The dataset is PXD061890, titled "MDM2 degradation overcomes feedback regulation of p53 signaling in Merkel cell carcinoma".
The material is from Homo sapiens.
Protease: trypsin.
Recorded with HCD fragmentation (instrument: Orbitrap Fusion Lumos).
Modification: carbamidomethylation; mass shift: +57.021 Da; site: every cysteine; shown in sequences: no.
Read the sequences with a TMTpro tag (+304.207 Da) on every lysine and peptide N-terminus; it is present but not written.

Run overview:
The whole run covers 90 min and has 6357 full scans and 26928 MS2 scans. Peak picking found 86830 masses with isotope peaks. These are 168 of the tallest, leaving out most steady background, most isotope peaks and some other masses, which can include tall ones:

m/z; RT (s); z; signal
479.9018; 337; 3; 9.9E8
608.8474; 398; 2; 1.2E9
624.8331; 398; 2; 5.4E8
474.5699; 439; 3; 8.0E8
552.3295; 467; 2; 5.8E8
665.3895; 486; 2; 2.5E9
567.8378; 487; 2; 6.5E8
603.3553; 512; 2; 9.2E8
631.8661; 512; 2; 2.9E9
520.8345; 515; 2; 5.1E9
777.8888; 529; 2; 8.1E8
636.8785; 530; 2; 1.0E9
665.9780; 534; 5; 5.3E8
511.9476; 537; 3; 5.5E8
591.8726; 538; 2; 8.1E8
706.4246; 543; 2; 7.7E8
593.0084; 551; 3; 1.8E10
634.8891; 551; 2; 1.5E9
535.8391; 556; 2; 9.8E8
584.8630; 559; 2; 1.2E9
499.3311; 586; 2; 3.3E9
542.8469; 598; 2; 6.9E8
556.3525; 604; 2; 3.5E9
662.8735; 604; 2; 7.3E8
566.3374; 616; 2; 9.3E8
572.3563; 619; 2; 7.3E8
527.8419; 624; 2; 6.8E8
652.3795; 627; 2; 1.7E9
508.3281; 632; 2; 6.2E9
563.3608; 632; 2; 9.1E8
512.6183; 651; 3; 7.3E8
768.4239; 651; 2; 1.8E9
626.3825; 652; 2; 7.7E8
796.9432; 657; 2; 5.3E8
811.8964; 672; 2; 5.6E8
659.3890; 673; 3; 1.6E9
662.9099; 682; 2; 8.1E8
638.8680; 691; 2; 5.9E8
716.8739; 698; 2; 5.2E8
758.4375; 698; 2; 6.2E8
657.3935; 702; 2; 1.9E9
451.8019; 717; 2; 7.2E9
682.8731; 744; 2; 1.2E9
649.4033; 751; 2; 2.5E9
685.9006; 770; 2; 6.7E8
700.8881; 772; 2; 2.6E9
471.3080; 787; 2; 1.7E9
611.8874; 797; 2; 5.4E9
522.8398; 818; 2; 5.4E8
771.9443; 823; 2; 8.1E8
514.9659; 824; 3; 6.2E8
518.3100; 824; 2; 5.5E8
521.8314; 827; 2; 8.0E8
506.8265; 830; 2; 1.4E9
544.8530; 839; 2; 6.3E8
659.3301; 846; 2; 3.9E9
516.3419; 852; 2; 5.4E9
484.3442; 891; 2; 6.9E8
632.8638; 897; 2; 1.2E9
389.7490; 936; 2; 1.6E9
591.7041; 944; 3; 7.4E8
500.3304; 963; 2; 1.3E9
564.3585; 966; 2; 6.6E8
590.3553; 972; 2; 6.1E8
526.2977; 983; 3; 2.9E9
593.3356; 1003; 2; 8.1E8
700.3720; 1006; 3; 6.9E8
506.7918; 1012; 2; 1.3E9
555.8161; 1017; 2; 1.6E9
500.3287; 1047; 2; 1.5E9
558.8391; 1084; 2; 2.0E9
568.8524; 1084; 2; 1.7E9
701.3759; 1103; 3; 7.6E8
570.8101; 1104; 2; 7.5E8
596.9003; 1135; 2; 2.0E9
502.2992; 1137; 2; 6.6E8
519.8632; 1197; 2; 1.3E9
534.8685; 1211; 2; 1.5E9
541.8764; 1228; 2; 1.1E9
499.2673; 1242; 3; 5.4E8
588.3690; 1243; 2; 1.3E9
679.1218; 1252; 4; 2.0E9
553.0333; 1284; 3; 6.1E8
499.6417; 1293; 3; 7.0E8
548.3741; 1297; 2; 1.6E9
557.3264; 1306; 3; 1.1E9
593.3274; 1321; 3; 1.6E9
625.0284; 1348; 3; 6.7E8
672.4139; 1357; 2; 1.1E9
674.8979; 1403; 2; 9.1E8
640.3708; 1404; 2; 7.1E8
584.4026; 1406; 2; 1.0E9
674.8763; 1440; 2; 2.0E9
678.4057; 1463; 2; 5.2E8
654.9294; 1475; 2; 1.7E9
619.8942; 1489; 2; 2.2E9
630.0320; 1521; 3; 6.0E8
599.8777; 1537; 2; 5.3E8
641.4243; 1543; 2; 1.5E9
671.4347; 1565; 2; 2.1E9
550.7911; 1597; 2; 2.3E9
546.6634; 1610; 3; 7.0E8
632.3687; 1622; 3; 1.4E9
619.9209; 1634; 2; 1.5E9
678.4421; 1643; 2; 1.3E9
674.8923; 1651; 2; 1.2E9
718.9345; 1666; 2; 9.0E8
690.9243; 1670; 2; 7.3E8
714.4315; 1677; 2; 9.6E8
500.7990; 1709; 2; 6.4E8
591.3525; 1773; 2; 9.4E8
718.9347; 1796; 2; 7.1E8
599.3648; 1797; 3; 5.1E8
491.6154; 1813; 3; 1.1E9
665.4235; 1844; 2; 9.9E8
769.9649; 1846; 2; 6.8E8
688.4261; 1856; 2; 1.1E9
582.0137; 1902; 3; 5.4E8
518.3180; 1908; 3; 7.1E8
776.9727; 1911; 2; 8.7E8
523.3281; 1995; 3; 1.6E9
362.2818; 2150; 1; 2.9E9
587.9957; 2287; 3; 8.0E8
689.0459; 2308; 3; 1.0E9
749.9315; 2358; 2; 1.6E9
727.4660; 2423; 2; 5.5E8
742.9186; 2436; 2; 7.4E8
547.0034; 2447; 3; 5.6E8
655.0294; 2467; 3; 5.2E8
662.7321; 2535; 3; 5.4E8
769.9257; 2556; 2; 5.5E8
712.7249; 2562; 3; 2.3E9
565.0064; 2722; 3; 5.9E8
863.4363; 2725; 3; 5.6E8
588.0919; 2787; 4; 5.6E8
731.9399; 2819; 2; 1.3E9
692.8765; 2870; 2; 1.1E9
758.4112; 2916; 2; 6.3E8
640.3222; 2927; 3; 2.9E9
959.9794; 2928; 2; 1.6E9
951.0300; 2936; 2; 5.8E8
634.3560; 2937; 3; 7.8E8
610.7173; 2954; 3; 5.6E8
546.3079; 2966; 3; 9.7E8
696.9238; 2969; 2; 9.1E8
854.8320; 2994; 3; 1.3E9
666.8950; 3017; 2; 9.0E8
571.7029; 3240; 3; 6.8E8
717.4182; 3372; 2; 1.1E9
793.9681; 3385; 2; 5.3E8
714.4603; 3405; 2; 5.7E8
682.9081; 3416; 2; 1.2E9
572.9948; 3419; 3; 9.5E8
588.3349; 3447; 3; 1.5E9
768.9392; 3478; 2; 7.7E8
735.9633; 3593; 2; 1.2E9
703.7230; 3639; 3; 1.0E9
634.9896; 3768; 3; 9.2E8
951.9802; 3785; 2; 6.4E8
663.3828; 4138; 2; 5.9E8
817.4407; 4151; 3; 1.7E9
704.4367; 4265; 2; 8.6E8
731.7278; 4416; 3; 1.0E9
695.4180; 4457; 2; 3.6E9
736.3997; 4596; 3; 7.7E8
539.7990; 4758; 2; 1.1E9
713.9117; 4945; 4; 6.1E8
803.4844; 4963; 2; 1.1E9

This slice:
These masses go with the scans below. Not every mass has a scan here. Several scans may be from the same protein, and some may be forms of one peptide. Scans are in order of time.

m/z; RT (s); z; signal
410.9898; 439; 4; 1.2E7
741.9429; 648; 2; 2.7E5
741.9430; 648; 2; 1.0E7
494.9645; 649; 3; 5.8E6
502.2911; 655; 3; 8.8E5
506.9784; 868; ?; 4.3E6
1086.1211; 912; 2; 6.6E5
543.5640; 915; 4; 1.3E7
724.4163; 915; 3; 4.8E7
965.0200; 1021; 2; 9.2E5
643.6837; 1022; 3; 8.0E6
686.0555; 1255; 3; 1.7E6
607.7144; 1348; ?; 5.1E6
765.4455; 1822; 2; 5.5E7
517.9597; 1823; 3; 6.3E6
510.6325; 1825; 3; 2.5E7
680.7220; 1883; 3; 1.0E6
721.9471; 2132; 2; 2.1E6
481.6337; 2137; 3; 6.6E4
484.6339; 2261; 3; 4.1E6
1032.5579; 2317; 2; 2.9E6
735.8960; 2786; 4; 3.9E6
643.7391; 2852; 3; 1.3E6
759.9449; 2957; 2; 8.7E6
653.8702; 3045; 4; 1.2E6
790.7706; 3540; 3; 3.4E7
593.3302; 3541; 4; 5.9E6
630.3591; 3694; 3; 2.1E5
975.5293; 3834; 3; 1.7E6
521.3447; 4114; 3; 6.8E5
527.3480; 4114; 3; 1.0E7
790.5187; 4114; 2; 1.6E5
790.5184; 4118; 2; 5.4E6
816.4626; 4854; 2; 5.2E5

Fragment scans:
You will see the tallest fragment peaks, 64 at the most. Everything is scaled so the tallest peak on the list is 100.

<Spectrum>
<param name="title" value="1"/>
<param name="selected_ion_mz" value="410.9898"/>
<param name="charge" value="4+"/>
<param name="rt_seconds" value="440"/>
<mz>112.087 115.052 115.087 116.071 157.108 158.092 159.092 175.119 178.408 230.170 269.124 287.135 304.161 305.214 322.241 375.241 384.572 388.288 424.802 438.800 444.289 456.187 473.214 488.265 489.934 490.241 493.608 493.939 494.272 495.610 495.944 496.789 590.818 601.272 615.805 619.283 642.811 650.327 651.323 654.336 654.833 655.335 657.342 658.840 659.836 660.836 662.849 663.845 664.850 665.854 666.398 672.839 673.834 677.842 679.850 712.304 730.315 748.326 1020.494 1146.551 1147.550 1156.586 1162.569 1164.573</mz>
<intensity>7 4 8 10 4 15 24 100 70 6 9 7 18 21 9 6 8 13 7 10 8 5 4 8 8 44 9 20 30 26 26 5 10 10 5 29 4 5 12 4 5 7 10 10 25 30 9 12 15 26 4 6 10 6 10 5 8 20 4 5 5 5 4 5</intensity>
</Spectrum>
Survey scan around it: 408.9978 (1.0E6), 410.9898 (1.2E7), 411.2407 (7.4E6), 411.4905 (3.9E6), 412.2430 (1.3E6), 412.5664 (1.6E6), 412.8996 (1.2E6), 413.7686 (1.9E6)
Peak labels:
  175.119 y_1 +R
  304.161 y_2 +E
  490.241 y_3 +W
  619.283 y_4 +E
  748.326 y_5 +E
  590.818 y_6++ +K
  384.572 b_4+++
  157.108 y_1-H2O
  158.092 y_1-NH3
  287.135 y_2-NH3
  473.214 y_3-NH3
  601.272 y_4-H2O
  730.315 y_5-H2O
  438.800 b_2-NH3++
  112.087 immonium R-NH3
  159.092 immonium W
  305.214 tag ion
Best candidate: RKEEWER
P(correct): 99%

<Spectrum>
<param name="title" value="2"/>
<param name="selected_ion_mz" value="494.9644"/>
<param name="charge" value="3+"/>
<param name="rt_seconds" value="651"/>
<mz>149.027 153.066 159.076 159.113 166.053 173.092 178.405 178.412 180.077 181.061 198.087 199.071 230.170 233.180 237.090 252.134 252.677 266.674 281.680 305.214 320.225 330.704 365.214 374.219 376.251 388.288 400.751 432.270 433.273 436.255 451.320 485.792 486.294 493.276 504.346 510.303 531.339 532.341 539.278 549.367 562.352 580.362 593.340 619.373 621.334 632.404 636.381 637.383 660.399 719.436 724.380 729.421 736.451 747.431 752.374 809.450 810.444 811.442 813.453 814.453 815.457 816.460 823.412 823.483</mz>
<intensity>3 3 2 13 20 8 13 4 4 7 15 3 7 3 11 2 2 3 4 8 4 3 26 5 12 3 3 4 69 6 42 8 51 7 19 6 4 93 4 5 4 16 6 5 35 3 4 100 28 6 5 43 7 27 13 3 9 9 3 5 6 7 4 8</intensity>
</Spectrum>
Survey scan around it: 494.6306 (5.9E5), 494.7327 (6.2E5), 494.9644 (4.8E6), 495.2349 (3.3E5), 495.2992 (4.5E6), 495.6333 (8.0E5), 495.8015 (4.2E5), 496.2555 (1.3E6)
Peak labels:
  451.320 y_1 +K
  580.362 y_2 +E
  637.383 y_3 +G
  736.451 y_4 +V
  823.483 y_5 +S
  376.251 b_1 +A
  433.273 b_2 +G
  532.341 b_3 +V
  660.399 b_4 +Q
  747.431 b_5 +S
  562.352 y_2-H2O
  281.680 y_2-H2O++
  619.373 y_3-H2O
  729.421 b_5-H2O
  504.346 a_3
  632.404 a_4
  719.436 a_5
  305.214 tag ion
Best candidate: AGVQSVGEK
P(correct): 99%

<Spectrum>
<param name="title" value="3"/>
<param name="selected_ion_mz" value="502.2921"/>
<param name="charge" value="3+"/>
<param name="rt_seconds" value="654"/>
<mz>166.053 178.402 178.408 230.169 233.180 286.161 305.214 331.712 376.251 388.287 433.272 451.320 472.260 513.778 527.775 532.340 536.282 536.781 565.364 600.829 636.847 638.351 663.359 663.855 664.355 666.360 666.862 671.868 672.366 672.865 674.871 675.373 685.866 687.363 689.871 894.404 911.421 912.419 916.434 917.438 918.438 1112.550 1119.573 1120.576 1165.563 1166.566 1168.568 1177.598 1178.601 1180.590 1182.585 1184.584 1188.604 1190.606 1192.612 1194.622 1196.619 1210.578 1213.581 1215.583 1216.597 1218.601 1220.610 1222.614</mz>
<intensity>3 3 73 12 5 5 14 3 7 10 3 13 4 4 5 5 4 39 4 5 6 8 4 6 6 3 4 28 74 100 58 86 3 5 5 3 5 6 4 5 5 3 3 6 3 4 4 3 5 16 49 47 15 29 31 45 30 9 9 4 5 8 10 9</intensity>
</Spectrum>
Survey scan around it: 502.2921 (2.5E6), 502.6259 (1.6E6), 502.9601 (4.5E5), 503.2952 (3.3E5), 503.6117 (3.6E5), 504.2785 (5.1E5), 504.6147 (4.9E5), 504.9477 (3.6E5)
Peak labels: nothing assigned
Best candidate: unidentified

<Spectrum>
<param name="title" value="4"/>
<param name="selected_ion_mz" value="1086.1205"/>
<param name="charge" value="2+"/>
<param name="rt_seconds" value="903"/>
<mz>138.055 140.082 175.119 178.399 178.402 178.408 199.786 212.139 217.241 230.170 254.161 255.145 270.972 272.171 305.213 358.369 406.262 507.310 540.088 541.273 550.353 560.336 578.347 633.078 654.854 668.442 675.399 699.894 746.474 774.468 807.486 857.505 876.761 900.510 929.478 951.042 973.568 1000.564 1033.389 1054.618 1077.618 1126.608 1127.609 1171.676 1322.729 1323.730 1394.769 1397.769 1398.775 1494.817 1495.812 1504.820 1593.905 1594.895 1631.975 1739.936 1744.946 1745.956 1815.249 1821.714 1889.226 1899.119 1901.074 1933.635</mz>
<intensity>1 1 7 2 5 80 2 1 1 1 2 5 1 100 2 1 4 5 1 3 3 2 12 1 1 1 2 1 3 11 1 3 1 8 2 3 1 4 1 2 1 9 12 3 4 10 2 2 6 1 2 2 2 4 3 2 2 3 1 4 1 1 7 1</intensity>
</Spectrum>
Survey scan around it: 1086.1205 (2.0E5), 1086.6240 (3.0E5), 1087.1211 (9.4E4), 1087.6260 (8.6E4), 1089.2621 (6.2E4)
Peak labels:
  175.119 y_1 +R
  272.171 y_2 +P
  541.273 y_5 +PGD
  973.568 y_6 +K
  1171.676 y_8 +PT
  1397.769 y_10 +PE
  1593.905 y_12 +PV
  406.262 b_1 +T
  507.310 b_2 +T
  578.347 b_3 +A
  675.399 b_4 +P
  774.468 b_5 +V
  1000.564 b_7 +PE
  254.161 y_2-H2O
  255.145 y_2-NH3
  560.336 b_3-H2O
  550.353 a_3
  746.474 a_5
  857.505 PEPTK internal
  900.510 PTKPGD internal
  305.213 tag ion
Best candidate: TTAPVPEPTKPGDPR
P(correct): 99%

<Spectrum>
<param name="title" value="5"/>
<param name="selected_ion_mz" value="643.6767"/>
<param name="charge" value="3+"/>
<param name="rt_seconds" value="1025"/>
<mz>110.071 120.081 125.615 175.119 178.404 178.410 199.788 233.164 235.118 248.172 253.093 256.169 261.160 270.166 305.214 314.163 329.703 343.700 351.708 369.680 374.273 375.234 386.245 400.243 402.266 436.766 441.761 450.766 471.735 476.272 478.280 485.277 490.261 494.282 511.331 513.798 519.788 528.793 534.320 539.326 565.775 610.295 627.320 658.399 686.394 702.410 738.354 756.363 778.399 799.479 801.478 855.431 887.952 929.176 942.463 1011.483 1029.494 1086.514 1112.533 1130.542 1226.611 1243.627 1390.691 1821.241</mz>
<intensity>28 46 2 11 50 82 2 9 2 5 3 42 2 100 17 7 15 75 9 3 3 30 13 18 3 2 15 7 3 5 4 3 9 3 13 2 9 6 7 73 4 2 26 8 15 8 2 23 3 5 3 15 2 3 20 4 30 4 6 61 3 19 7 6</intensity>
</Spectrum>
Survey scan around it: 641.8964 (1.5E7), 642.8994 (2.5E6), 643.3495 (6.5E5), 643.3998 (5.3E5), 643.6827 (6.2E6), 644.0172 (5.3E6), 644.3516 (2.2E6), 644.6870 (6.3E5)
Peak labels:
  175.119 y_1 +R
  375.234 y_3 +SI
  490.261 y_4 +D
  627.320 y_5 +H
  314.163 y_5++
  756.363 y_6 +E
  855.431 y_7 +V
  942.463 y_8 +S
  471.735 y_8++
  1029.494 y_9 +S
  1130.542 y_10 +T
  565.775 y_10++
  1243.627 y_11 +I
  1390.691 y_12 +F
  402.266 b_1 +P
  539.326 b_2 +H
  270.166 b_2++
  686.394 b_3 +F
  343.700 b_3++
  799.479 b_4 +I
  400.243 b_4++
  450.766 b_5++ +T
  494.282 b_6++ +S
  610.295 y_5-NH3
  738.354 y_6-H2O
  369.680 y_6-H2O++
  1011.483 y_9-H2O
  1112.533 y_10-H2O
  261.160 b_2-H2O++
  441.761 b_5-H2O++
  485.277 b_6-H2O++
  528.793 b_7-H2O++
  374.273 a_1
  511.331 a_2
  658.399 a_3
  253.093 HD internal
  110.071 immonium H
  120.081 immonium F
  305.214 tag ion
Best candidate: PHFITSSVEHDSIR
P(correct): 99%

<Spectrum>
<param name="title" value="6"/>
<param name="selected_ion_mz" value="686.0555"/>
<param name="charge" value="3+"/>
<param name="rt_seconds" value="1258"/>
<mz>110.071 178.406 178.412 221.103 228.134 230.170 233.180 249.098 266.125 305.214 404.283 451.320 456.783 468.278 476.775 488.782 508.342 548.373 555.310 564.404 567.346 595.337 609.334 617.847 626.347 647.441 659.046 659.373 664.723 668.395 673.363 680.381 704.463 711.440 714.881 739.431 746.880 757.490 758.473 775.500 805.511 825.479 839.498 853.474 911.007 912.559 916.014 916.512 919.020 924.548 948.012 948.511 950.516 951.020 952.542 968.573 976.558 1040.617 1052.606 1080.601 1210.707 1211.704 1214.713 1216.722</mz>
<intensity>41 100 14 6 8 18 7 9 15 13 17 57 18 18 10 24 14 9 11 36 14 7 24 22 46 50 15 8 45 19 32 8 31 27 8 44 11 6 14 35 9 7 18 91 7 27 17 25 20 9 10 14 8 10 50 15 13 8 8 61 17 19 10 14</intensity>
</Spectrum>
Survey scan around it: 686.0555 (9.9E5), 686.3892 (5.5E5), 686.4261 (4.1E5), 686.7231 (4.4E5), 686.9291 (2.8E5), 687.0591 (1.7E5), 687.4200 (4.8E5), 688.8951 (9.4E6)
Peak labels:
  451.320 y_1 +K
  564.404 y_2 +L
  711.440 y_3 +M(+15.99)
  839.498 y_4 +Q
  976.558 y_5 +H
  488.782 y_5++
  659.373 y_8++ +NVQ
  468.278 b_1 +Y
  555.310 b_2 +S
  626.347 b_3 +A
  739.431 b_4 +L
  853.474 b_5 +N
  952.542 b_6 +V
  1080.601 b_7 +Q
  609.334 b_8++ +H
  673.363 b_9++ +Q
  746.880 b_10++ +M(+15.99)
  647.441 y_3-CH4SO
  775.500 y_4-CH4SO
  912.559 y_5-CH4SO
  456.783 y_5-CH4SO++
  1040.617 y_6-CH4SO
  825.479 a_5
  924.548 a_6
  1052.606 a_7
  664.723 precursor-CH4SO+++
  680.381 precursor-NH3+++
  228.134 LN internal
  266.125 QH internal
  110.071 immonium H
  305.214 tag ion
Best candidate: YSALNVQHQM(+15.99)LK
P(correct): 99%

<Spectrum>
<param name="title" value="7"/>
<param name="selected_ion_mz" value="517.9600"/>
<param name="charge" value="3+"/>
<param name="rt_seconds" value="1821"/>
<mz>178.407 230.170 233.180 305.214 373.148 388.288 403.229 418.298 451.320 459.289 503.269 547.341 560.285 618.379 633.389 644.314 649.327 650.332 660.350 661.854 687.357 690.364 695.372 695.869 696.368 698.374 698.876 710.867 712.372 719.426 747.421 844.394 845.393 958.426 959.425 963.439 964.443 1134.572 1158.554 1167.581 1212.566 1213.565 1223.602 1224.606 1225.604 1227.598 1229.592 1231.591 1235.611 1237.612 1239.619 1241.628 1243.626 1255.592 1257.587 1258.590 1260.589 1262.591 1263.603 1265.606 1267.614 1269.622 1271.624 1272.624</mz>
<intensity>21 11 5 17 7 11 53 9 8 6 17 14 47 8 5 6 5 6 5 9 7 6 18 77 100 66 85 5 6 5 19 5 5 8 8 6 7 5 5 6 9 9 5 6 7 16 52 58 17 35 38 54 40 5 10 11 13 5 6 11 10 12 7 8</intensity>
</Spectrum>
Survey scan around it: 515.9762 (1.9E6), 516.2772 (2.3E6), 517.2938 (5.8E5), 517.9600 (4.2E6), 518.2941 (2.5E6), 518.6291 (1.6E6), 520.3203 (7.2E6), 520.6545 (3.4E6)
Peak labels: nothing assigned
Best candidate: none found

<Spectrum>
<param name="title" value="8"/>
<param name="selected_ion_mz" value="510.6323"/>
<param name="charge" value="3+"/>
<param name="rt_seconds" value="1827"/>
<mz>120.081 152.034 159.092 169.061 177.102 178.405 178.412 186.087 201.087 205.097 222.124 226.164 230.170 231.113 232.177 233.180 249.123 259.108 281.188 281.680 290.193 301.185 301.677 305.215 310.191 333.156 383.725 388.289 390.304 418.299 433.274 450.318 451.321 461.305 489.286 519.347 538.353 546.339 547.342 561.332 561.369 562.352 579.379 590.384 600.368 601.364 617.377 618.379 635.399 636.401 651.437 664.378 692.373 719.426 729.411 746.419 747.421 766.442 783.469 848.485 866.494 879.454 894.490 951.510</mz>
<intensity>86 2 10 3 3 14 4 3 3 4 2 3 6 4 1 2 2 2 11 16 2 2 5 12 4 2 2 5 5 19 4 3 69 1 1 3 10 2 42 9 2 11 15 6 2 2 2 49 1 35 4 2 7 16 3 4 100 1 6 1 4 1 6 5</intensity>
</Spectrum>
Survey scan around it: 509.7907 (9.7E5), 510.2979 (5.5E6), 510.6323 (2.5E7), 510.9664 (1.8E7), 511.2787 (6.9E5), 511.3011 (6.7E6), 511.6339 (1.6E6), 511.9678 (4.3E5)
Peak labels:
  451.321 y_1 +K
  226.164 y_1++
  579.379 y_2 +Q
  290.193 y_2++
  636.401 y_3 +G
  783.469 y_4 +F
  418.299 b_1 +L
  547.342 b_2 +E
  618.379 b_3 +A
  747.421 b_4 +E
  894.490 b_5 +F
  951.510 b_6 +G
  561.369 y_2-H2O
  562.352 y_2-NH3
  281.680 y_2-NH3++
  310.191 y_3-NH3++
  766.442 y_4-NH3
  383.725 y_4-NH3++
  600.368 b_3-H2O
  729.411 b_4-H2O
  390.304 a_1
  519.347 a_2
  590.384 a_3
  719.426 a_4
  866.494 a_5
  177.102 FG-CO internal
  186.087 GQ internal
  201.087 EA internal
  205.097 FG internal
  333.156 FGQ internal
  120.081 immonium F
  305.215 tag ion
Best candidate: LEAEFGQK
P(correct): 99%

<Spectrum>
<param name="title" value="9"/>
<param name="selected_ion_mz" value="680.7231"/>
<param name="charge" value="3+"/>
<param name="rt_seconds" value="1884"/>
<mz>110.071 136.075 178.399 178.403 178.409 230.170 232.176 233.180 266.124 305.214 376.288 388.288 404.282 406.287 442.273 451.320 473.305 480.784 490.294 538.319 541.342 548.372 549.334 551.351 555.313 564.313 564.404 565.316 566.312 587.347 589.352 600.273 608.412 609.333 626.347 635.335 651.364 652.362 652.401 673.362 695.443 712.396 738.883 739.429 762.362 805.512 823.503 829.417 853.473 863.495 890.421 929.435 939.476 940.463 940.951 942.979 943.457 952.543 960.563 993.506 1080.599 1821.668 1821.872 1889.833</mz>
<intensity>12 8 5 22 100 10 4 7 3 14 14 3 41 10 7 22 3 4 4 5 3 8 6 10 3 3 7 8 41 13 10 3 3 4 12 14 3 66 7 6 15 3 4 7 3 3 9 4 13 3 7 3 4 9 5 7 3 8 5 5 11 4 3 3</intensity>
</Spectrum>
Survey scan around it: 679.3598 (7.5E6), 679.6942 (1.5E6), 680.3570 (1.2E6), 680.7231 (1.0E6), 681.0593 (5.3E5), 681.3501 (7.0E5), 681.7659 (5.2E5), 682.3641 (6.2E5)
Compared with scan 6, this peptide measures about 16.00 Da lighter. Shared peaks include scan 6's b_4, b_5, b_6, b_7, b_8++, b_9++, y_1 and y_2. Moved by the same mass, divided by the ion's charge: that scan's b_10++ to 738.883, y_3 to 695.443, y_4 to 823.503, y_5 to 960.563, y_5++ to 480.784.
Peak labels:
  451.320 y_1 +K
  564.404 y_2 +L
  695.443 y_3 +M
  823.503 y_4 +Q
  960.563 y_5 +H
  480.784 y_5++
  651.364 y_8++ +NVQ
  555.313 b_2 +YS
  626.347 b_3 +A
  739.429 b_4 +L
  853.473 b_5 +N
  952.543 b_6 +V
  1080.599 b_7 +Q
  609.333 b_8++ +H
  673.362 b_9++ +Q
  738.883 b_10++ +M
  110.071 immonium H
  136.075 immonium Y
  305.214 tag ion
Best candidate: YSALNVQHQMLK
P(correct): 99%

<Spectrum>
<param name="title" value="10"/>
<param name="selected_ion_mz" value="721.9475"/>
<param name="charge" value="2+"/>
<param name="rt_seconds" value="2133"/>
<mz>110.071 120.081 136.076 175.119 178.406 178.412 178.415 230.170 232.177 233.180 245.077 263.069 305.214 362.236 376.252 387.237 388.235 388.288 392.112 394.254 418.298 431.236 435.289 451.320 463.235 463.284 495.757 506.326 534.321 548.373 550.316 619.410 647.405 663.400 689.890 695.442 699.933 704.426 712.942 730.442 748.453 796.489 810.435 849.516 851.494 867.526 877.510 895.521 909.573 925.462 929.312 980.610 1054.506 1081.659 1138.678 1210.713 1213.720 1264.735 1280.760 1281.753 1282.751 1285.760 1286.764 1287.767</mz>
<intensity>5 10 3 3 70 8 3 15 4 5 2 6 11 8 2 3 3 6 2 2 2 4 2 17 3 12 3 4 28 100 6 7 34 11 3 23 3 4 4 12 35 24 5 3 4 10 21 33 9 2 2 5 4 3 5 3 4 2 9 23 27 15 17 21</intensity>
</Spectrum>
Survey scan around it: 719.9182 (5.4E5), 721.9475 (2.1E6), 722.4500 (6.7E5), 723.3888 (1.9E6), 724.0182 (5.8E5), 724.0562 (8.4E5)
Peak labels:
  451.320 y_1 +K
  548.373 y_2 +P
  695.442 y_3 +F
  796.489 y_4 +T
  909.573 y_5 +I
  980.610 y_6 +A
  1081.659 y_7 +T
  362.236 b_1 +G
  463.284 b_2 +T
  534.321 b_3 +A
  647.405 b_4 +I
  748.453 b_5 +T
  895.521 b_6 +F
  730.442 b_5-H2O
  877.510 b_6-H2O
  435.289 a_2
  506.326 a_3
  619.410 a_4
  867.526 a_6
  712.942 precursor-H2O++
  120.081 immonium F
  305.214 tag ion
Best candidate: GTAITFPK
P(correct): 99%

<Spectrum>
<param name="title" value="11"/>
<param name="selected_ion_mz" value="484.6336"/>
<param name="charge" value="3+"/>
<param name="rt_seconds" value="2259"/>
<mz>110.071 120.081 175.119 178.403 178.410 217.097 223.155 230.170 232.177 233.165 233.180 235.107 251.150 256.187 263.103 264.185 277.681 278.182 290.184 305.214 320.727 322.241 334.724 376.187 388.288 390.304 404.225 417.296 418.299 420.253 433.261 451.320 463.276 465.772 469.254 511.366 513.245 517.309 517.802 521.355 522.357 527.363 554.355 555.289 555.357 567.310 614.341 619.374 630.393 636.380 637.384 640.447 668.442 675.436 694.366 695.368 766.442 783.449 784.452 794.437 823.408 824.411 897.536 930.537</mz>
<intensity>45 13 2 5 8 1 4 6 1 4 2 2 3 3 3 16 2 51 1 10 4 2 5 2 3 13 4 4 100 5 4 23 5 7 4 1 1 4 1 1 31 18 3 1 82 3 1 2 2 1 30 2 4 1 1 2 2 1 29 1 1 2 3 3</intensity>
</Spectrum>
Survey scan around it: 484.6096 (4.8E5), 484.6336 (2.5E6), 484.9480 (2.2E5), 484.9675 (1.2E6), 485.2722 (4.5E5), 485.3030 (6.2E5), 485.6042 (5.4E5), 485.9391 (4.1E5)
Peak labels:
  451.320 y_1 +K
  522.357 y_2 +A
  637.384 y_3 +N(+0.98)
  784.452 y_4 +F
  897.536 y_5 +I
  517.802 y_6++ +H
  418.299 b_1 +L
  555.357 b_2 +H
  278.182 b_2++
  668.442 b_3 +I
  334.724 b_3++
  930.537 b_5 +FN(+0.98)
  465.772 b_5++
  619.374 y_3-H2O
  766.442 y_4-H2O
  390.304 a_1
  527.363 a_2
  640.447 a_3
  223.155 HI-CO internal
  235.107 FN(+0.98)-CO internal
  251.150 HI internal
  263.103 FN(+0.98) internal
  376.187 IFN(+0.98) internal
  513.245 HIFN(+0.98) internal
  110.071 immonium H
  120.081 immonium F
  305.214 tag ion
Best candidate: LHIFN(+0.98)AK
P(correct): 99%

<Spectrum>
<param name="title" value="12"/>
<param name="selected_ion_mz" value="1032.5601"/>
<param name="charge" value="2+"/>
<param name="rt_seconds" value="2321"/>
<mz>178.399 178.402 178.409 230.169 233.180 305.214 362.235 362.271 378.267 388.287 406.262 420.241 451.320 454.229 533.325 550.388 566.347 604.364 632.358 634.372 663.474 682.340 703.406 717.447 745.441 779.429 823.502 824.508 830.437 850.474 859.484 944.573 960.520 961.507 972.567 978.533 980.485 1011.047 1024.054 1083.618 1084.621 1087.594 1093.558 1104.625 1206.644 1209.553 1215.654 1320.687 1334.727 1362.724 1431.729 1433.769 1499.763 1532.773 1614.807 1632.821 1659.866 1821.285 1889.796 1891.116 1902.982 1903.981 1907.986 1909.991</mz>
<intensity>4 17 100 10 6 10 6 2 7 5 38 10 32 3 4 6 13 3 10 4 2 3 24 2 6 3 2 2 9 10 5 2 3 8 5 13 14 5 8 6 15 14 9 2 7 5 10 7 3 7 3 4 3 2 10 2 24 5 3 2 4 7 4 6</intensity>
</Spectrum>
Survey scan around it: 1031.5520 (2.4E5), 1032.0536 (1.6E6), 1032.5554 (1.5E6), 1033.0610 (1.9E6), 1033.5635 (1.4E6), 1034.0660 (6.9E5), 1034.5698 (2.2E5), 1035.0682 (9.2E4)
Peak labels: nothing assigned
Best candidate: none found
Some peaks fit a peptide that may have been co-isolated: DITGSSDPYCIVK (2+, m/z 1032.05): y_1 451.320, b_2 533.325, y_2 550.388, b_3 634.372, y_3 663.474, y_4 823.502, b_7 980.485, y_6 1083.618

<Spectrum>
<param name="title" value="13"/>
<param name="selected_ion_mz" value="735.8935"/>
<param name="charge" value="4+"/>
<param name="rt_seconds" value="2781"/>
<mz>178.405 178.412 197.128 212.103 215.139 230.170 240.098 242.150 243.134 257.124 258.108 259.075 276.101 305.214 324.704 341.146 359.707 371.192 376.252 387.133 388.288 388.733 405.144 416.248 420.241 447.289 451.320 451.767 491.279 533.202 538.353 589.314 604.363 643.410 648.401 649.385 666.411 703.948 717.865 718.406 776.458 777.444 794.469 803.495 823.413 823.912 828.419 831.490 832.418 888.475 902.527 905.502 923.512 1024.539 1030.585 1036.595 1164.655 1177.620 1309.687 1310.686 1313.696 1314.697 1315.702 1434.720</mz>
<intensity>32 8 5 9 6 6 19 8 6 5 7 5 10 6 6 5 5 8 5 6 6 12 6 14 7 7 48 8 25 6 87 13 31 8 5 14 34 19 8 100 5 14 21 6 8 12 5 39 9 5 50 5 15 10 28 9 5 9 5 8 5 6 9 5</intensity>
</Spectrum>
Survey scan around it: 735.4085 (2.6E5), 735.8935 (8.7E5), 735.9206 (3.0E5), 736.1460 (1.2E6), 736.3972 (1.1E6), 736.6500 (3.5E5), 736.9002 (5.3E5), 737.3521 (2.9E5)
Peak labels:
  451.320 y_1 +K
  538.353 y_2 +S
  666.411 y_3 +Q
  794.469 y_4 +Q
  923.512 y_5 +E
  1036.595 y_6 +L
  1164.655 y_7 +Q
  420.241 b_1 +D
  491.279 b_2 +A
  604.363 b_3 +L
  718.406 b_4 +N
  831.490 b_5 +L
  902.527 b_6 +A
  1030.585 b_7 +Q
  1177.620 b_8 +M(+15.99)
  1434.720 b_10 +QE
  648.401 y_3-H2O
  649.385 y_3-NH3
  324.704 y_3-H2O++
  776.458 y_4-H2O
  777.444 y_4-NH3
  388.733 y_4-H2O++
  905.502 y_5-H2O
  803.495 a_5
  197.128 TL-H2O internal
  215.139 TL internal
  240.098 QE-H2O internal
  242.150 LQ internal
  243.134 LE internal
  257.124 QQ internal
  258.108 QE internal
  276.101 QM(+15.99) internal
  371.192 QLE internal
  387.133 M(+15.99)QE-H2O internal
  405.144 M(+15.99)QE internal
  533.202 QM(+15.99)QE internal
  305.214 tag ion
Best candidate: DALNLAQM(+15.99)QEQTLQLEQQSK
P(correct): 99%

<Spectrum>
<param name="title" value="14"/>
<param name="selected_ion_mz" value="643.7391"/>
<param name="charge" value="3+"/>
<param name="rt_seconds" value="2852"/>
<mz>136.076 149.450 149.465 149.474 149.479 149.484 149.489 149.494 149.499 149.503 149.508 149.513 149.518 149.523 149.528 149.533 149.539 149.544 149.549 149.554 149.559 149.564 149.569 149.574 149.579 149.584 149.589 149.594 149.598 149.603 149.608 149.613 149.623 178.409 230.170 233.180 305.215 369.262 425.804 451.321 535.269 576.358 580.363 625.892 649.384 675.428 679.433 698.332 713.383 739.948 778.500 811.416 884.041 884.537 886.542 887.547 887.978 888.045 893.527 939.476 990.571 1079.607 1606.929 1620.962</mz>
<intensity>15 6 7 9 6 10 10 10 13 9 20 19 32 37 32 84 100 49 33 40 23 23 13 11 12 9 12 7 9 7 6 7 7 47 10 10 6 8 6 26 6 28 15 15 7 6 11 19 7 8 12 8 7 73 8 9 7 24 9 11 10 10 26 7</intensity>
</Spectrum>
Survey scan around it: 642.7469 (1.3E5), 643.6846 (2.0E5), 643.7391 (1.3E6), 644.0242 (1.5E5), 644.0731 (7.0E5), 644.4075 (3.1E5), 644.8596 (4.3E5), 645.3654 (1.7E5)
Peak labels:
  451.321 y_1 +K
  580.363 y_2 +E
  679.433 y_3 +V
  778.500 y_4 +V
  893.527 y_5 +D
  1079.607 y_6 +W
  369.262 b_1++ +K
  425.804 b_2++ +I
  576.358 b_4++ +WD
  625.892 b_5++ +V
  675.428 b_6++ +V
  739.948 b_7++ +E
  305.215 tag ion
Best candidate: KIWDVVEK
P(correct): 90%

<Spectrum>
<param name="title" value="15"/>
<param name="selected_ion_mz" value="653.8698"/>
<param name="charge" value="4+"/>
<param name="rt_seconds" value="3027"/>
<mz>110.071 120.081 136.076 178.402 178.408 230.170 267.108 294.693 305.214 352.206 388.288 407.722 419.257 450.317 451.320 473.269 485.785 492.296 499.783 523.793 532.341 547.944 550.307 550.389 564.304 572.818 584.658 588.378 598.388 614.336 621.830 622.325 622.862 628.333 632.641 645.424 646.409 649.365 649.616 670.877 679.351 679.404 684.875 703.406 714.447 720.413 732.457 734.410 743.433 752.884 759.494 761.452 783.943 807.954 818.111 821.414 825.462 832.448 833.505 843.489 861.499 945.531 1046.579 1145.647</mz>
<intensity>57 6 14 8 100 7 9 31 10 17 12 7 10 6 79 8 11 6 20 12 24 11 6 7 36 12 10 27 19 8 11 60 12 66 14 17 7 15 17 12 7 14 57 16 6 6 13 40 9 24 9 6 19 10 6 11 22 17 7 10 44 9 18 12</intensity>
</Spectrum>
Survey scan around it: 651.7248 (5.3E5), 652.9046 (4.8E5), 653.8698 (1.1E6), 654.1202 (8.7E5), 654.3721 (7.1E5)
Peak labels:
  451.320 y_1 +K
  588.378 y_2 +H
  294.693 y_2++
  703.406 y_3 +D
  352.206 y_3++
  832.448 y_4 +E
  945.531 y_5 +L
  473.269 y_5++
  1046.579 y_6 +T
  523.793 y_6++
  1145.647 y_7 +V
  622.862 y_8++ +V
  679.404 y_9++ +L
  743.433 y_10++ +Q
  807.954 y_11++ +E
  584.658 y_12+++ +H
  419.257 b_1 +N
  532.341 b_2 +L
  645.424 b_3 +L
  732.457 b_4 +S
  861.499 b_5 +E
  499.783 b_6++ +H
  564.304 b_7++ +E
  628.333 b_8++ +Q
  684.875 b_9++ +L
  734.410 b_10++ +V
  783.943 b_11++ +V
  407.722 y_4-H2O++
  714.447 b_4-H2O
  843.489 b_5-H2O
  825.462 b_12-H2O++
  833.505 a_5
  649.365 precursor-H2O++++
  649.616 precursor-NH3++++
  267.108 EH internal
  110.071 immonium H
  305.214 tag ion
Best candidate: NLLSEHEQLVVTLEDHK
P(correct): 99%

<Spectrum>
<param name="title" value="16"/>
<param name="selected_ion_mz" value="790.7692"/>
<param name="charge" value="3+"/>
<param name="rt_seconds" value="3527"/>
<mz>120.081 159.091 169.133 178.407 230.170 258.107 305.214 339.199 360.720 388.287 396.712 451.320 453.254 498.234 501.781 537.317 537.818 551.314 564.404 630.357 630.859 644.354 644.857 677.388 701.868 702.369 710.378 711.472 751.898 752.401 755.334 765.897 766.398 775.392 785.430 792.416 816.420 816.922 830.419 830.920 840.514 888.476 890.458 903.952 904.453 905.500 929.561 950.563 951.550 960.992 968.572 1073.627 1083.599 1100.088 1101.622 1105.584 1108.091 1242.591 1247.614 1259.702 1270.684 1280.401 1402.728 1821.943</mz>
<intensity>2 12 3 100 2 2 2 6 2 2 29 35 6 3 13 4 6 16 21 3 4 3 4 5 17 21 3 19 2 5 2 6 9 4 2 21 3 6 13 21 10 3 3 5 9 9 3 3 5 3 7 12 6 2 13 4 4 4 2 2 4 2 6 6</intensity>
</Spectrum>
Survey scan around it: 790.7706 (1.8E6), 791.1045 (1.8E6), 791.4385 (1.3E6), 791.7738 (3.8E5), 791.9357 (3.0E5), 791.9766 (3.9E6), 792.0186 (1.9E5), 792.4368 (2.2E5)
Peak labels:
  451.320 y_1 +K
  564.404 y_2 +L
  711.472 y_3 +F
  840.514 y_4 +E
  968.572 y_5 +Q
  1083.599 y_6 +D
  677.388 b_3 +RTD
  339.199 b_3++
  792.416 b_4 +D
  396.712 b_4++
  905.500 b_5 +I
  453.254 b_5++
  501.781 b_6++ +P
  1101.622 b_7 +V
  551.314 b_7++
  644.354 b_8++ +W
  1402.728 b_9 +D
  701.868 b_9++
  765.897 b_10++ +Q
  830.419 b_11++ +E
  903.952 b_12++ +F
  950.563 y_5-H2O
  951.550 y_5-NH3
  775.392 b_4-NH3
  888.476 b_5-NH3
  1270.684 b_8-NH3
  1073.627 a_7
  258.107 QE internal
  498.234 PVWD internal
  755.334 PVWDQE internal
  120.081 immonium F
  159.091 immonium W
  305.214 tag ion
  644.857 b_8++ isotope
  702.369 b_9++ isotope
  766.398 b_10++ isotope
  830.920 b_11++ isotope
  904.453 b_12++ isotope
Best candidate: RTDDIPVWDQEFLK
P(correct): 99%

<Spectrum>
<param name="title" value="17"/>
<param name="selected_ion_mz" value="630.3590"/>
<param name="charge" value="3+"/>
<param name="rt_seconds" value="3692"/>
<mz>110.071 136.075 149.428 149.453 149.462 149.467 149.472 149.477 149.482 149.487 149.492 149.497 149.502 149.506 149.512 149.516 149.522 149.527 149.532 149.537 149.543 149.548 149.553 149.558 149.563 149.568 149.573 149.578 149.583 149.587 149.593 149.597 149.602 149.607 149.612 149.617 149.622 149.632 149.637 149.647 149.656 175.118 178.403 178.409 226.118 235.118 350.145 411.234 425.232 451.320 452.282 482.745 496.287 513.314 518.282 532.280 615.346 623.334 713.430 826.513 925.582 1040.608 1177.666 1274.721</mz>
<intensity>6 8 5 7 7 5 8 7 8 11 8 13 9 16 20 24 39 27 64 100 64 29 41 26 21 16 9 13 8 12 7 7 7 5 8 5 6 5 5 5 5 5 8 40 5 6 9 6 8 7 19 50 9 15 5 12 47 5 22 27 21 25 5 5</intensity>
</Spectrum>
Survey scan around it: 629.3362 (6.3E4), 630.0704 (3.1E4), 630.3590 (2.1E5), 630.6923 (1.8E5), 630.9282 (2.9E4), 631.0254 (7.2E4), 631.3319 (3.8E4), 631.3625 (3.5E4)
Peak labels:
  175.118 y_1 +R
  513.314 y_4 +PQI
  713.430 y_6 +SL
  826.513 y_7 +L
  925.582 y_8 +V
  1040.608 y_9 +D
  1177.666 y_10 +H
  1274.721 y_11 +P
  452.282 b_1 +F
  615.346 b_2 +Y
  425.232 b_4++ +PH
  482.745 b_5++ +D
  532.280 b_6++ +V
  496.287 y_4-NH3
  623.334 b_8-H2O++
  350.145 PHD internal
  110.071 immonium H
  136.075 immonium Y
Best candidate: FYPHDVLSLPQIR
P(correct): 99%

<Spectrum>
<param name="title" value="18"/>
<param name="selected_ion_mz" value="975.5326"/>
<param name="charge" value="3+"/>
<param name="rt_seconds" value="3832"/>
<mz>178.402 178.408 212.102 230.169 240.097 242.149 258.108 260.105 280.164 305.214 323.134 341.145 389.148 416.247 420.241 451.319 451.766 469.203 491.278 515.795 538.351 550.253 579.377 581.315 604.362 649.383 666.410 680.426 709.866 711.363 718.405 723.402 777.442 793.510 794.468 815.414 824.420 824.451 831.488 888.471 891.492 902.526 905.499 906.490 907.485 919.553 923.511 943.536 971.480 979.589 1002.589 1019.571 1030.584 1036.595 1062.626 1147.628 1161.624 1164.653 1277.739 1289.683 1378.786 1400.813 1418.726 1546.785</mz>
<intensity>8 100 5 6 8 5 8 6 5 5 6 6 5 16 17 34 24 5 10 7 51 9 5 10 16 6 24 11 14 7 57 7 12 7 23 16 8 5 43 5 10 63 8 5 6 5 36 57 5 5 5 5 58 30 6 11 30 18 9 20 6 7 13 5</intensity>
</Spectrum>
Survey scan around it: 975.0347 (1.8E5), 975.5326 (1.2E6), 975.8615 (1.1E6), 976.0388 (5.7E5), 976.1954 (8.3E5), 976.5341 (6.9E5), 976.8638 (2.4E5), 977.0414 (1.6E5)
Relative to scan 13, this peptide measures about 15.97 Da lighter. Shared peaks include that scan's b_7, y_1, y_2, y_3, y_4, y_5, y_6 and y_7. Shifted by that mass: that scan's b_10 to 1418.726.
Peak labels:
  451.319 y_1 +K
  538.351 y_2 +S
  666.410 y_3 +Q
  794.468 y_4 +Q
  923.511 y_5 +E
  1036.595 y_6 +L
  1164.653 y_7 +Q
  1277.739 y_8 +L
  1378.786 y_9 +T
  420.241 b_1 +D
  491.278 b_2 +A
  604.362 b_3 +L
  718.405 b_4 +N
  831.488 b_5 +L
  902.526 b_6 +A
  1030.584 b_7 +Q
  1161.624 b_8 +M
  1289.683 b_9 +Q
  1418.726 b_10 +E
  1546.785 b_11 +Q
  649.383 y_3-NH3
  777.442 y_4-NH3
  905.499 y_5-H2O
  906.490 y_5-NH3
  1019.571 y_6-NH3
  1147.628 y_7-NH3
  1002.589 a_7
  240.097 QE-H2O internal
  242.149 LQ internal
  258.108 QE internal
  260.105 QM internal
  389.148 MQE internal
  305.214 tag ion
Best candidate: DALNLAQMQEQTLQLEQQSK
P(correct): 90%

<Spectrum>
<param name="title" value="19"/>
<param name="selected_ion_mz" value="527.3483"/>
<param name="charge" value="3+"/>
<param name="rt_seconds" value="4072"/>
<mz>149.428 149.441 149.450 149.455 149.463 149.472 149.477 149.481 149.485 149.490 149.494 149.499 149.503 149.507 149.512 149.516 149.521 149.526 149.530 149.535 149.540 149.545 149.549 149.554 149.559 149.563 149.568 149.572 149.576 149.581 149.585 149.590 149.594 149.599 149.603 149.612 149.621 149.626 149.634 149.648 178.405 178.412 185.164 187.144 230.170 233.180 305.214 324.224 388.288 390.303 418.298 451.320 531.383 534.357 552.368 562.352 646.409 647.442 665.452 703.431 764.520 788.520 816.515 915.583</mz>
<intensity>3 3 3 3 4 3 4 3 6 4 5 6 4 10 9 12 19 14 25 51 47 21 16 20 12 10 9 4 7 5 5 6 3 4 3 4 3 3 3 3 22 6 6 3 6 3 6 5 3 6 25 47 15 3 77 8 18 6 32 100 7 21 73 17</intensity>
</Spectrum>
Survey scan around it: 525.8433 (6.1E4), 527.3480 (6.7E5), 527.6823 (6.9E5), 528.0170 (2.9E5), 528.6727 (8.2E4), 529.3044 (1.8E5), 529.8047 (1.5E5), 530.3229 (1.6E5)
Peak labels:
  451.320 y_1 +K
  552.368 y_2 +T
  665.452 y_3 +L
  764.520 y_4 +V
  418.298 b_1 +L
  531.383 b_2 +I
  646.409 b_3 +D
  703.431 b_4 +G
  816.515 b_5 +I
  915.583 b_6 +V
  534.357 y_2-H2O
  647.442 y_3-H2O
  324.224 y_3-H2O++
  390.303 a_1
  788.520 a_5
  305.214 tag ion
Best candidate: LIDGIVLTK
P(correct): 99%

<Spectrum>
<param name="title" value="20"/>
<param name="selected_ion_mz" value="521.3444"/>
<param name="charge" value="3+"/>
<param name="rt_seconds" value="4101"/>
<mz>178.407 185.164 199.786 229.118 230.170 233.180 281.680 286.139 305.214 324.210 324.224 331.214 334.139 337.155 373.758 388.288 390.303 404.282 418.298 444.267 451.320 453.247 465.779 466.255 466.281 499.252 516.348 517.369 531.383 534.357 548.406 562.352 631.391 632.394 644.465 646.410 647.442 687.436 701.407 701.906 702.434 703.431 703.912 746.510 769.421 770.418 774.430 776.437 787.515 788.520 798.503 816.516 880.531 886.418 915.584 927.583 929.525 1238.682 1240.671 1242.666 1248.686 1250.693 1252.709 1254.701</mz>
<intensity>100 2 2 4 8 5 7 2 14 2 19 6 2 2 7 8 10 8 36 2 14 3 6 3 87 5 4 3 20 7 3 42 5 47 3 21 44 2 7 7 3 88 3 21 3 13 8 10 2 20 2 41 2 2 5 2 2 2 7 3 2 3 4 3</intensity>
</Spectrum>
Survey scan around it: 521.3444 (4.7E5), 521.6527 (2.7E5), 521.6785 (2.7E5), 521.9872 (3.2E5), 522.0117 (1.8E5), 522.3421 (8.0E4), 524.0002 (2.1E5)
Compared with scan 19, the neutral mass is about 18.01 Da lighter. Shared peaks include scan 19's b_1, b_2, b_3, b_4, b_5, b_6 and y_1. Shifted by that mass: scan 19's y_2 to 534.357, y_3 to 647.442, y_4 to 746.510.
Peak labels:
  451.320 y_1 +K
  534.357 y_2 +T(-18.01)
  647.442 y_3 +L
  324.224 y_3++
  746.510 y_4 +V
  373.758 y_4++
  418.298 b_1 +L
  531.383 b_2 +I
  646.410 b_3 +D
  703.431 b_4 +G
  816.516 b_5 +I
  915.584 b_6 +V
  516.348 y_2-H2O
  798.503 b_5-H2O
  390.303 a_1
  788.520 a_5
  229.118 ID internal
  286.139 IDG internal
  305.214 tag ion
Best candidate: LIDGIVLT(-18.01)K
P(correct): 90%

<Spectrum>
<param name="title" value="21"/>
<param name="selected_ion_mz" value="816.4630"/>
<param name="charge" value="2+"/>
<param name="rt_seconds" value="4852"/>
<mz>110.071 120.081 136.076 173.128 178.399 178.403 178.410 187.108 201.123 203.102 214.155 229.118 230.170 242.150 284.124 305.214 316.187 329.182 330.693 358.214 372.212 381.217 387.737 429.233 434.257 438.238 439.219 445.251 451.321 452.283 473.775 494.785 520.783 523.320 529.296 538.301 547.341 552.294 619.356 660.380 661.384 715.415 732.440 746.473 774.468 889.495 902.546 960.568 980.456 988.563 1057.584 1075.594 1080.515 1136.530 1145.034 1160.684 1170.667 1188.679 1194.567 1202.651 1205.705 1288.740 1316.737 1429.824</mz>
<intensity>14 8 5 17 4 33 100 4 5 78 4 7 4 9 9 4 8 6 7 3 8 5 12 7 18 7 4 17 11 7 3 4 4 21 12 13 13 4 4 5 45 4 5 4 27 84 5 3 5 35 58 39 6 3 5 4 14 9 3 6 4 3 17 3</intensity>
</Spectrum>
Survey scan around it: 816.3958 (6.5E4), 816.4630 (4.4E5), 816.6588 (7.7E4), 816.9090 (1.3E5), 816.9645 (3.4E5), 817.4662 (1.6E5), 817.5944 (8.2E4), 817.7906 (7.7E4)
Peak labels:
  203.102 y_2 +PS
  316.187 y_3 +L
  434.257 b_1 +E
  547.341 b_2 +L
  661.384 b_3 +N
  774.468 b_4 +L
  889.495 b_5 +D
  988.563 b_6 +V
  1075.594 b_7 +S
  1188.679 b_8 +I
  1316.737 b_9 +Q
  1429.824 b_10 +L
  1057.584 b_7-H2O
  1170.667 b_8-H2O
  746.473 a_4
  960.568 a_6
  1160.684 a_8
  1288.740 a_9
  173.128 SI-CO internal
  187.108 VS internal
  201.123 SI internal
  214.155 IQ-CO internal
  229.118 LD internal
  242.150 IQ internal
  329.182 SIQ internal
  452.283 IQLP internal
  305.214 tag ion
Best candidate: ELNLDVSIQLPS
P(correct): 90%
Also possible: ELNLDVSLQLPS (confidence 5%)
The sequence fits with Ile and with Leu.

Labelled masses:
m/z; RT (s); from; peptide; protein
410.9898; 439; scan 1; RKEEWER; ZC3H18 (or a close relative)
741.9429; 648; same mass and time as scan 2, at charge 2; AGVQSVGEK; ZC3H18
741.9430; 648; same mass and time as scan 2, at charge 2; AGVQSVGEK; ZC3H18
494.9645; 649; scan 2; AGVQSVGEK; ZC3H18
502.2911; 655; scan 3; no label; -
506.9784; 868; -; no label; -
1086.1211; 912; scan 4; TTAPVPEPTKPGDPR; ZC3H18
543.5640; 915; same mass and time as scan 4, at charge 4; TTAPVPEPTKPGDPR; ZC3H18
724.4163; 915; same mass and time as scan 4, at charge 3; TTAPVPEPTKPGDPR; ZC3H18
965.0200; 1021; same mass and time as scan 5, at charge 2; PHFITSSVEHDSIR; SCLY
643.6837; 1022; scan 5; PHFITSSVEHDSIR; SCLY
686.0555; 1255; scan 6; YSALNVQHQM(+15.99)LK; GOLIM4
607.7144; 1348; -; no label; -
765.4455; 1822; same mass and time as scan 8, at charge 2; LEAEFGQK; SCLY
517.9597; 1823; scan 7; no label; -
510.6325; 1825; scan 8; LEAEFGQK; SCLY
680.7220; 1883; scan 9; YSALNVQHQMLK; GOLIM4
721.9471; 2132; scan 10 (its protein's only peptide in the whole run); GTAITFPK; TRMT61B (rests on one peptide)
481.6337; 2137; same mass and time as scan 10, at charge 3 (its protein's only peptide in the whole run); GTAITFPK; TRMT61B (rests on one peptide)
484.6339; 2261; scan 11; LHIFN(+0.98)AK; PHF6
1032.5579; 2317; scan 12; no label; -
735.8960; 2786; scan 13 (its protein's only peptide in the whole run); DALNLAQM(+15.99)QEQTLQLEQQSK; ATAD3A (or a close relative) (rests on one peptide)
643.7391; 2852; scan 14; KIWDVVEK; C3 of Bos taurus, a contaminant
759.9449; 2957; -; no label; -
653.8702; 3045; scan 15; NLLSEHEQLVVTLEDHK; GOLIM4
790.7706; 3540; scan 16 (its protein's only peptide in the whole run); RTDDIPVWDQEFLK; SKP1 (rests on one peptide)
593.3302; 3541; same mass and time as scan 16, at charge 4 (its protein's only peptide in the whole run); RTDDIPVWDQEFLK; SKP1 (rests on one peptide)
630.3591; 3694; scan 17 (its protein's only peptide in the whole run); FYPHDVLSLPQIR; PCNX1 (rests on one peptide)
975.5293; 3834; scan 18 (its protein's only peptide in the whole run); DALNLAQMQEQTLQLEQQSK; ATAD3A (or a close relative) (rests on one peptide)
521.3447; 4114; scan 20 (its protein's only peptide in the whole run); LIDGIVLT(-18.01)K; SRPRA (rests on one peptide)
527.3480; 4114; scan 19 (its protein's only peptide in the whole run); LIDGIVLTK; SRPRA (rests on one peptide)
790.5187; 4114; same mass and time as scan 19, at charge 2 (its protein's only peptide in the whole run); LIDGIVLTK; SRPRA (rests on one peptide)
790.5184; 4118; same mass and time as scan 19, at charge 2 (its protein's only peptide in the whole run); LIDGIVLTK; SRPRA (rests on one peptide)
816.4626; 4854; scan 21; ELNLDVSIQLPS; C3 of Bos taurus, a contaminant

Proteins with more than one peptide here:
- Scans 1, 2 and 4: 3 peptides of Zinc finger CCCH domain-containing protein 18 (ZC3H18, Q86VM9). These scans cover residues 169-177, 449-455 and 652-666 of its 953 residues. 1 of the peptides could also come from a close relative.
- Scans 5 and 8: 2 peptides of Selenocysteine lyase (SCLY, Q96I15). These scans cover residues 136-149 and 334-341 of its 445 residues.
- Scans 6, 9 and 15: 2 peptides of Golgi integral membrane protein 4 (GOLIM4, O00461). These scans cover residues 111-122 and 205-221 of its 696 residues.
- Scans 14 and 21: 2 peptides of Complement C3 (C3, Q2UVX4, Bos taurus), a common contaminant. These scans cover residues 613-620 and 1290-1301 of its 1661 residues.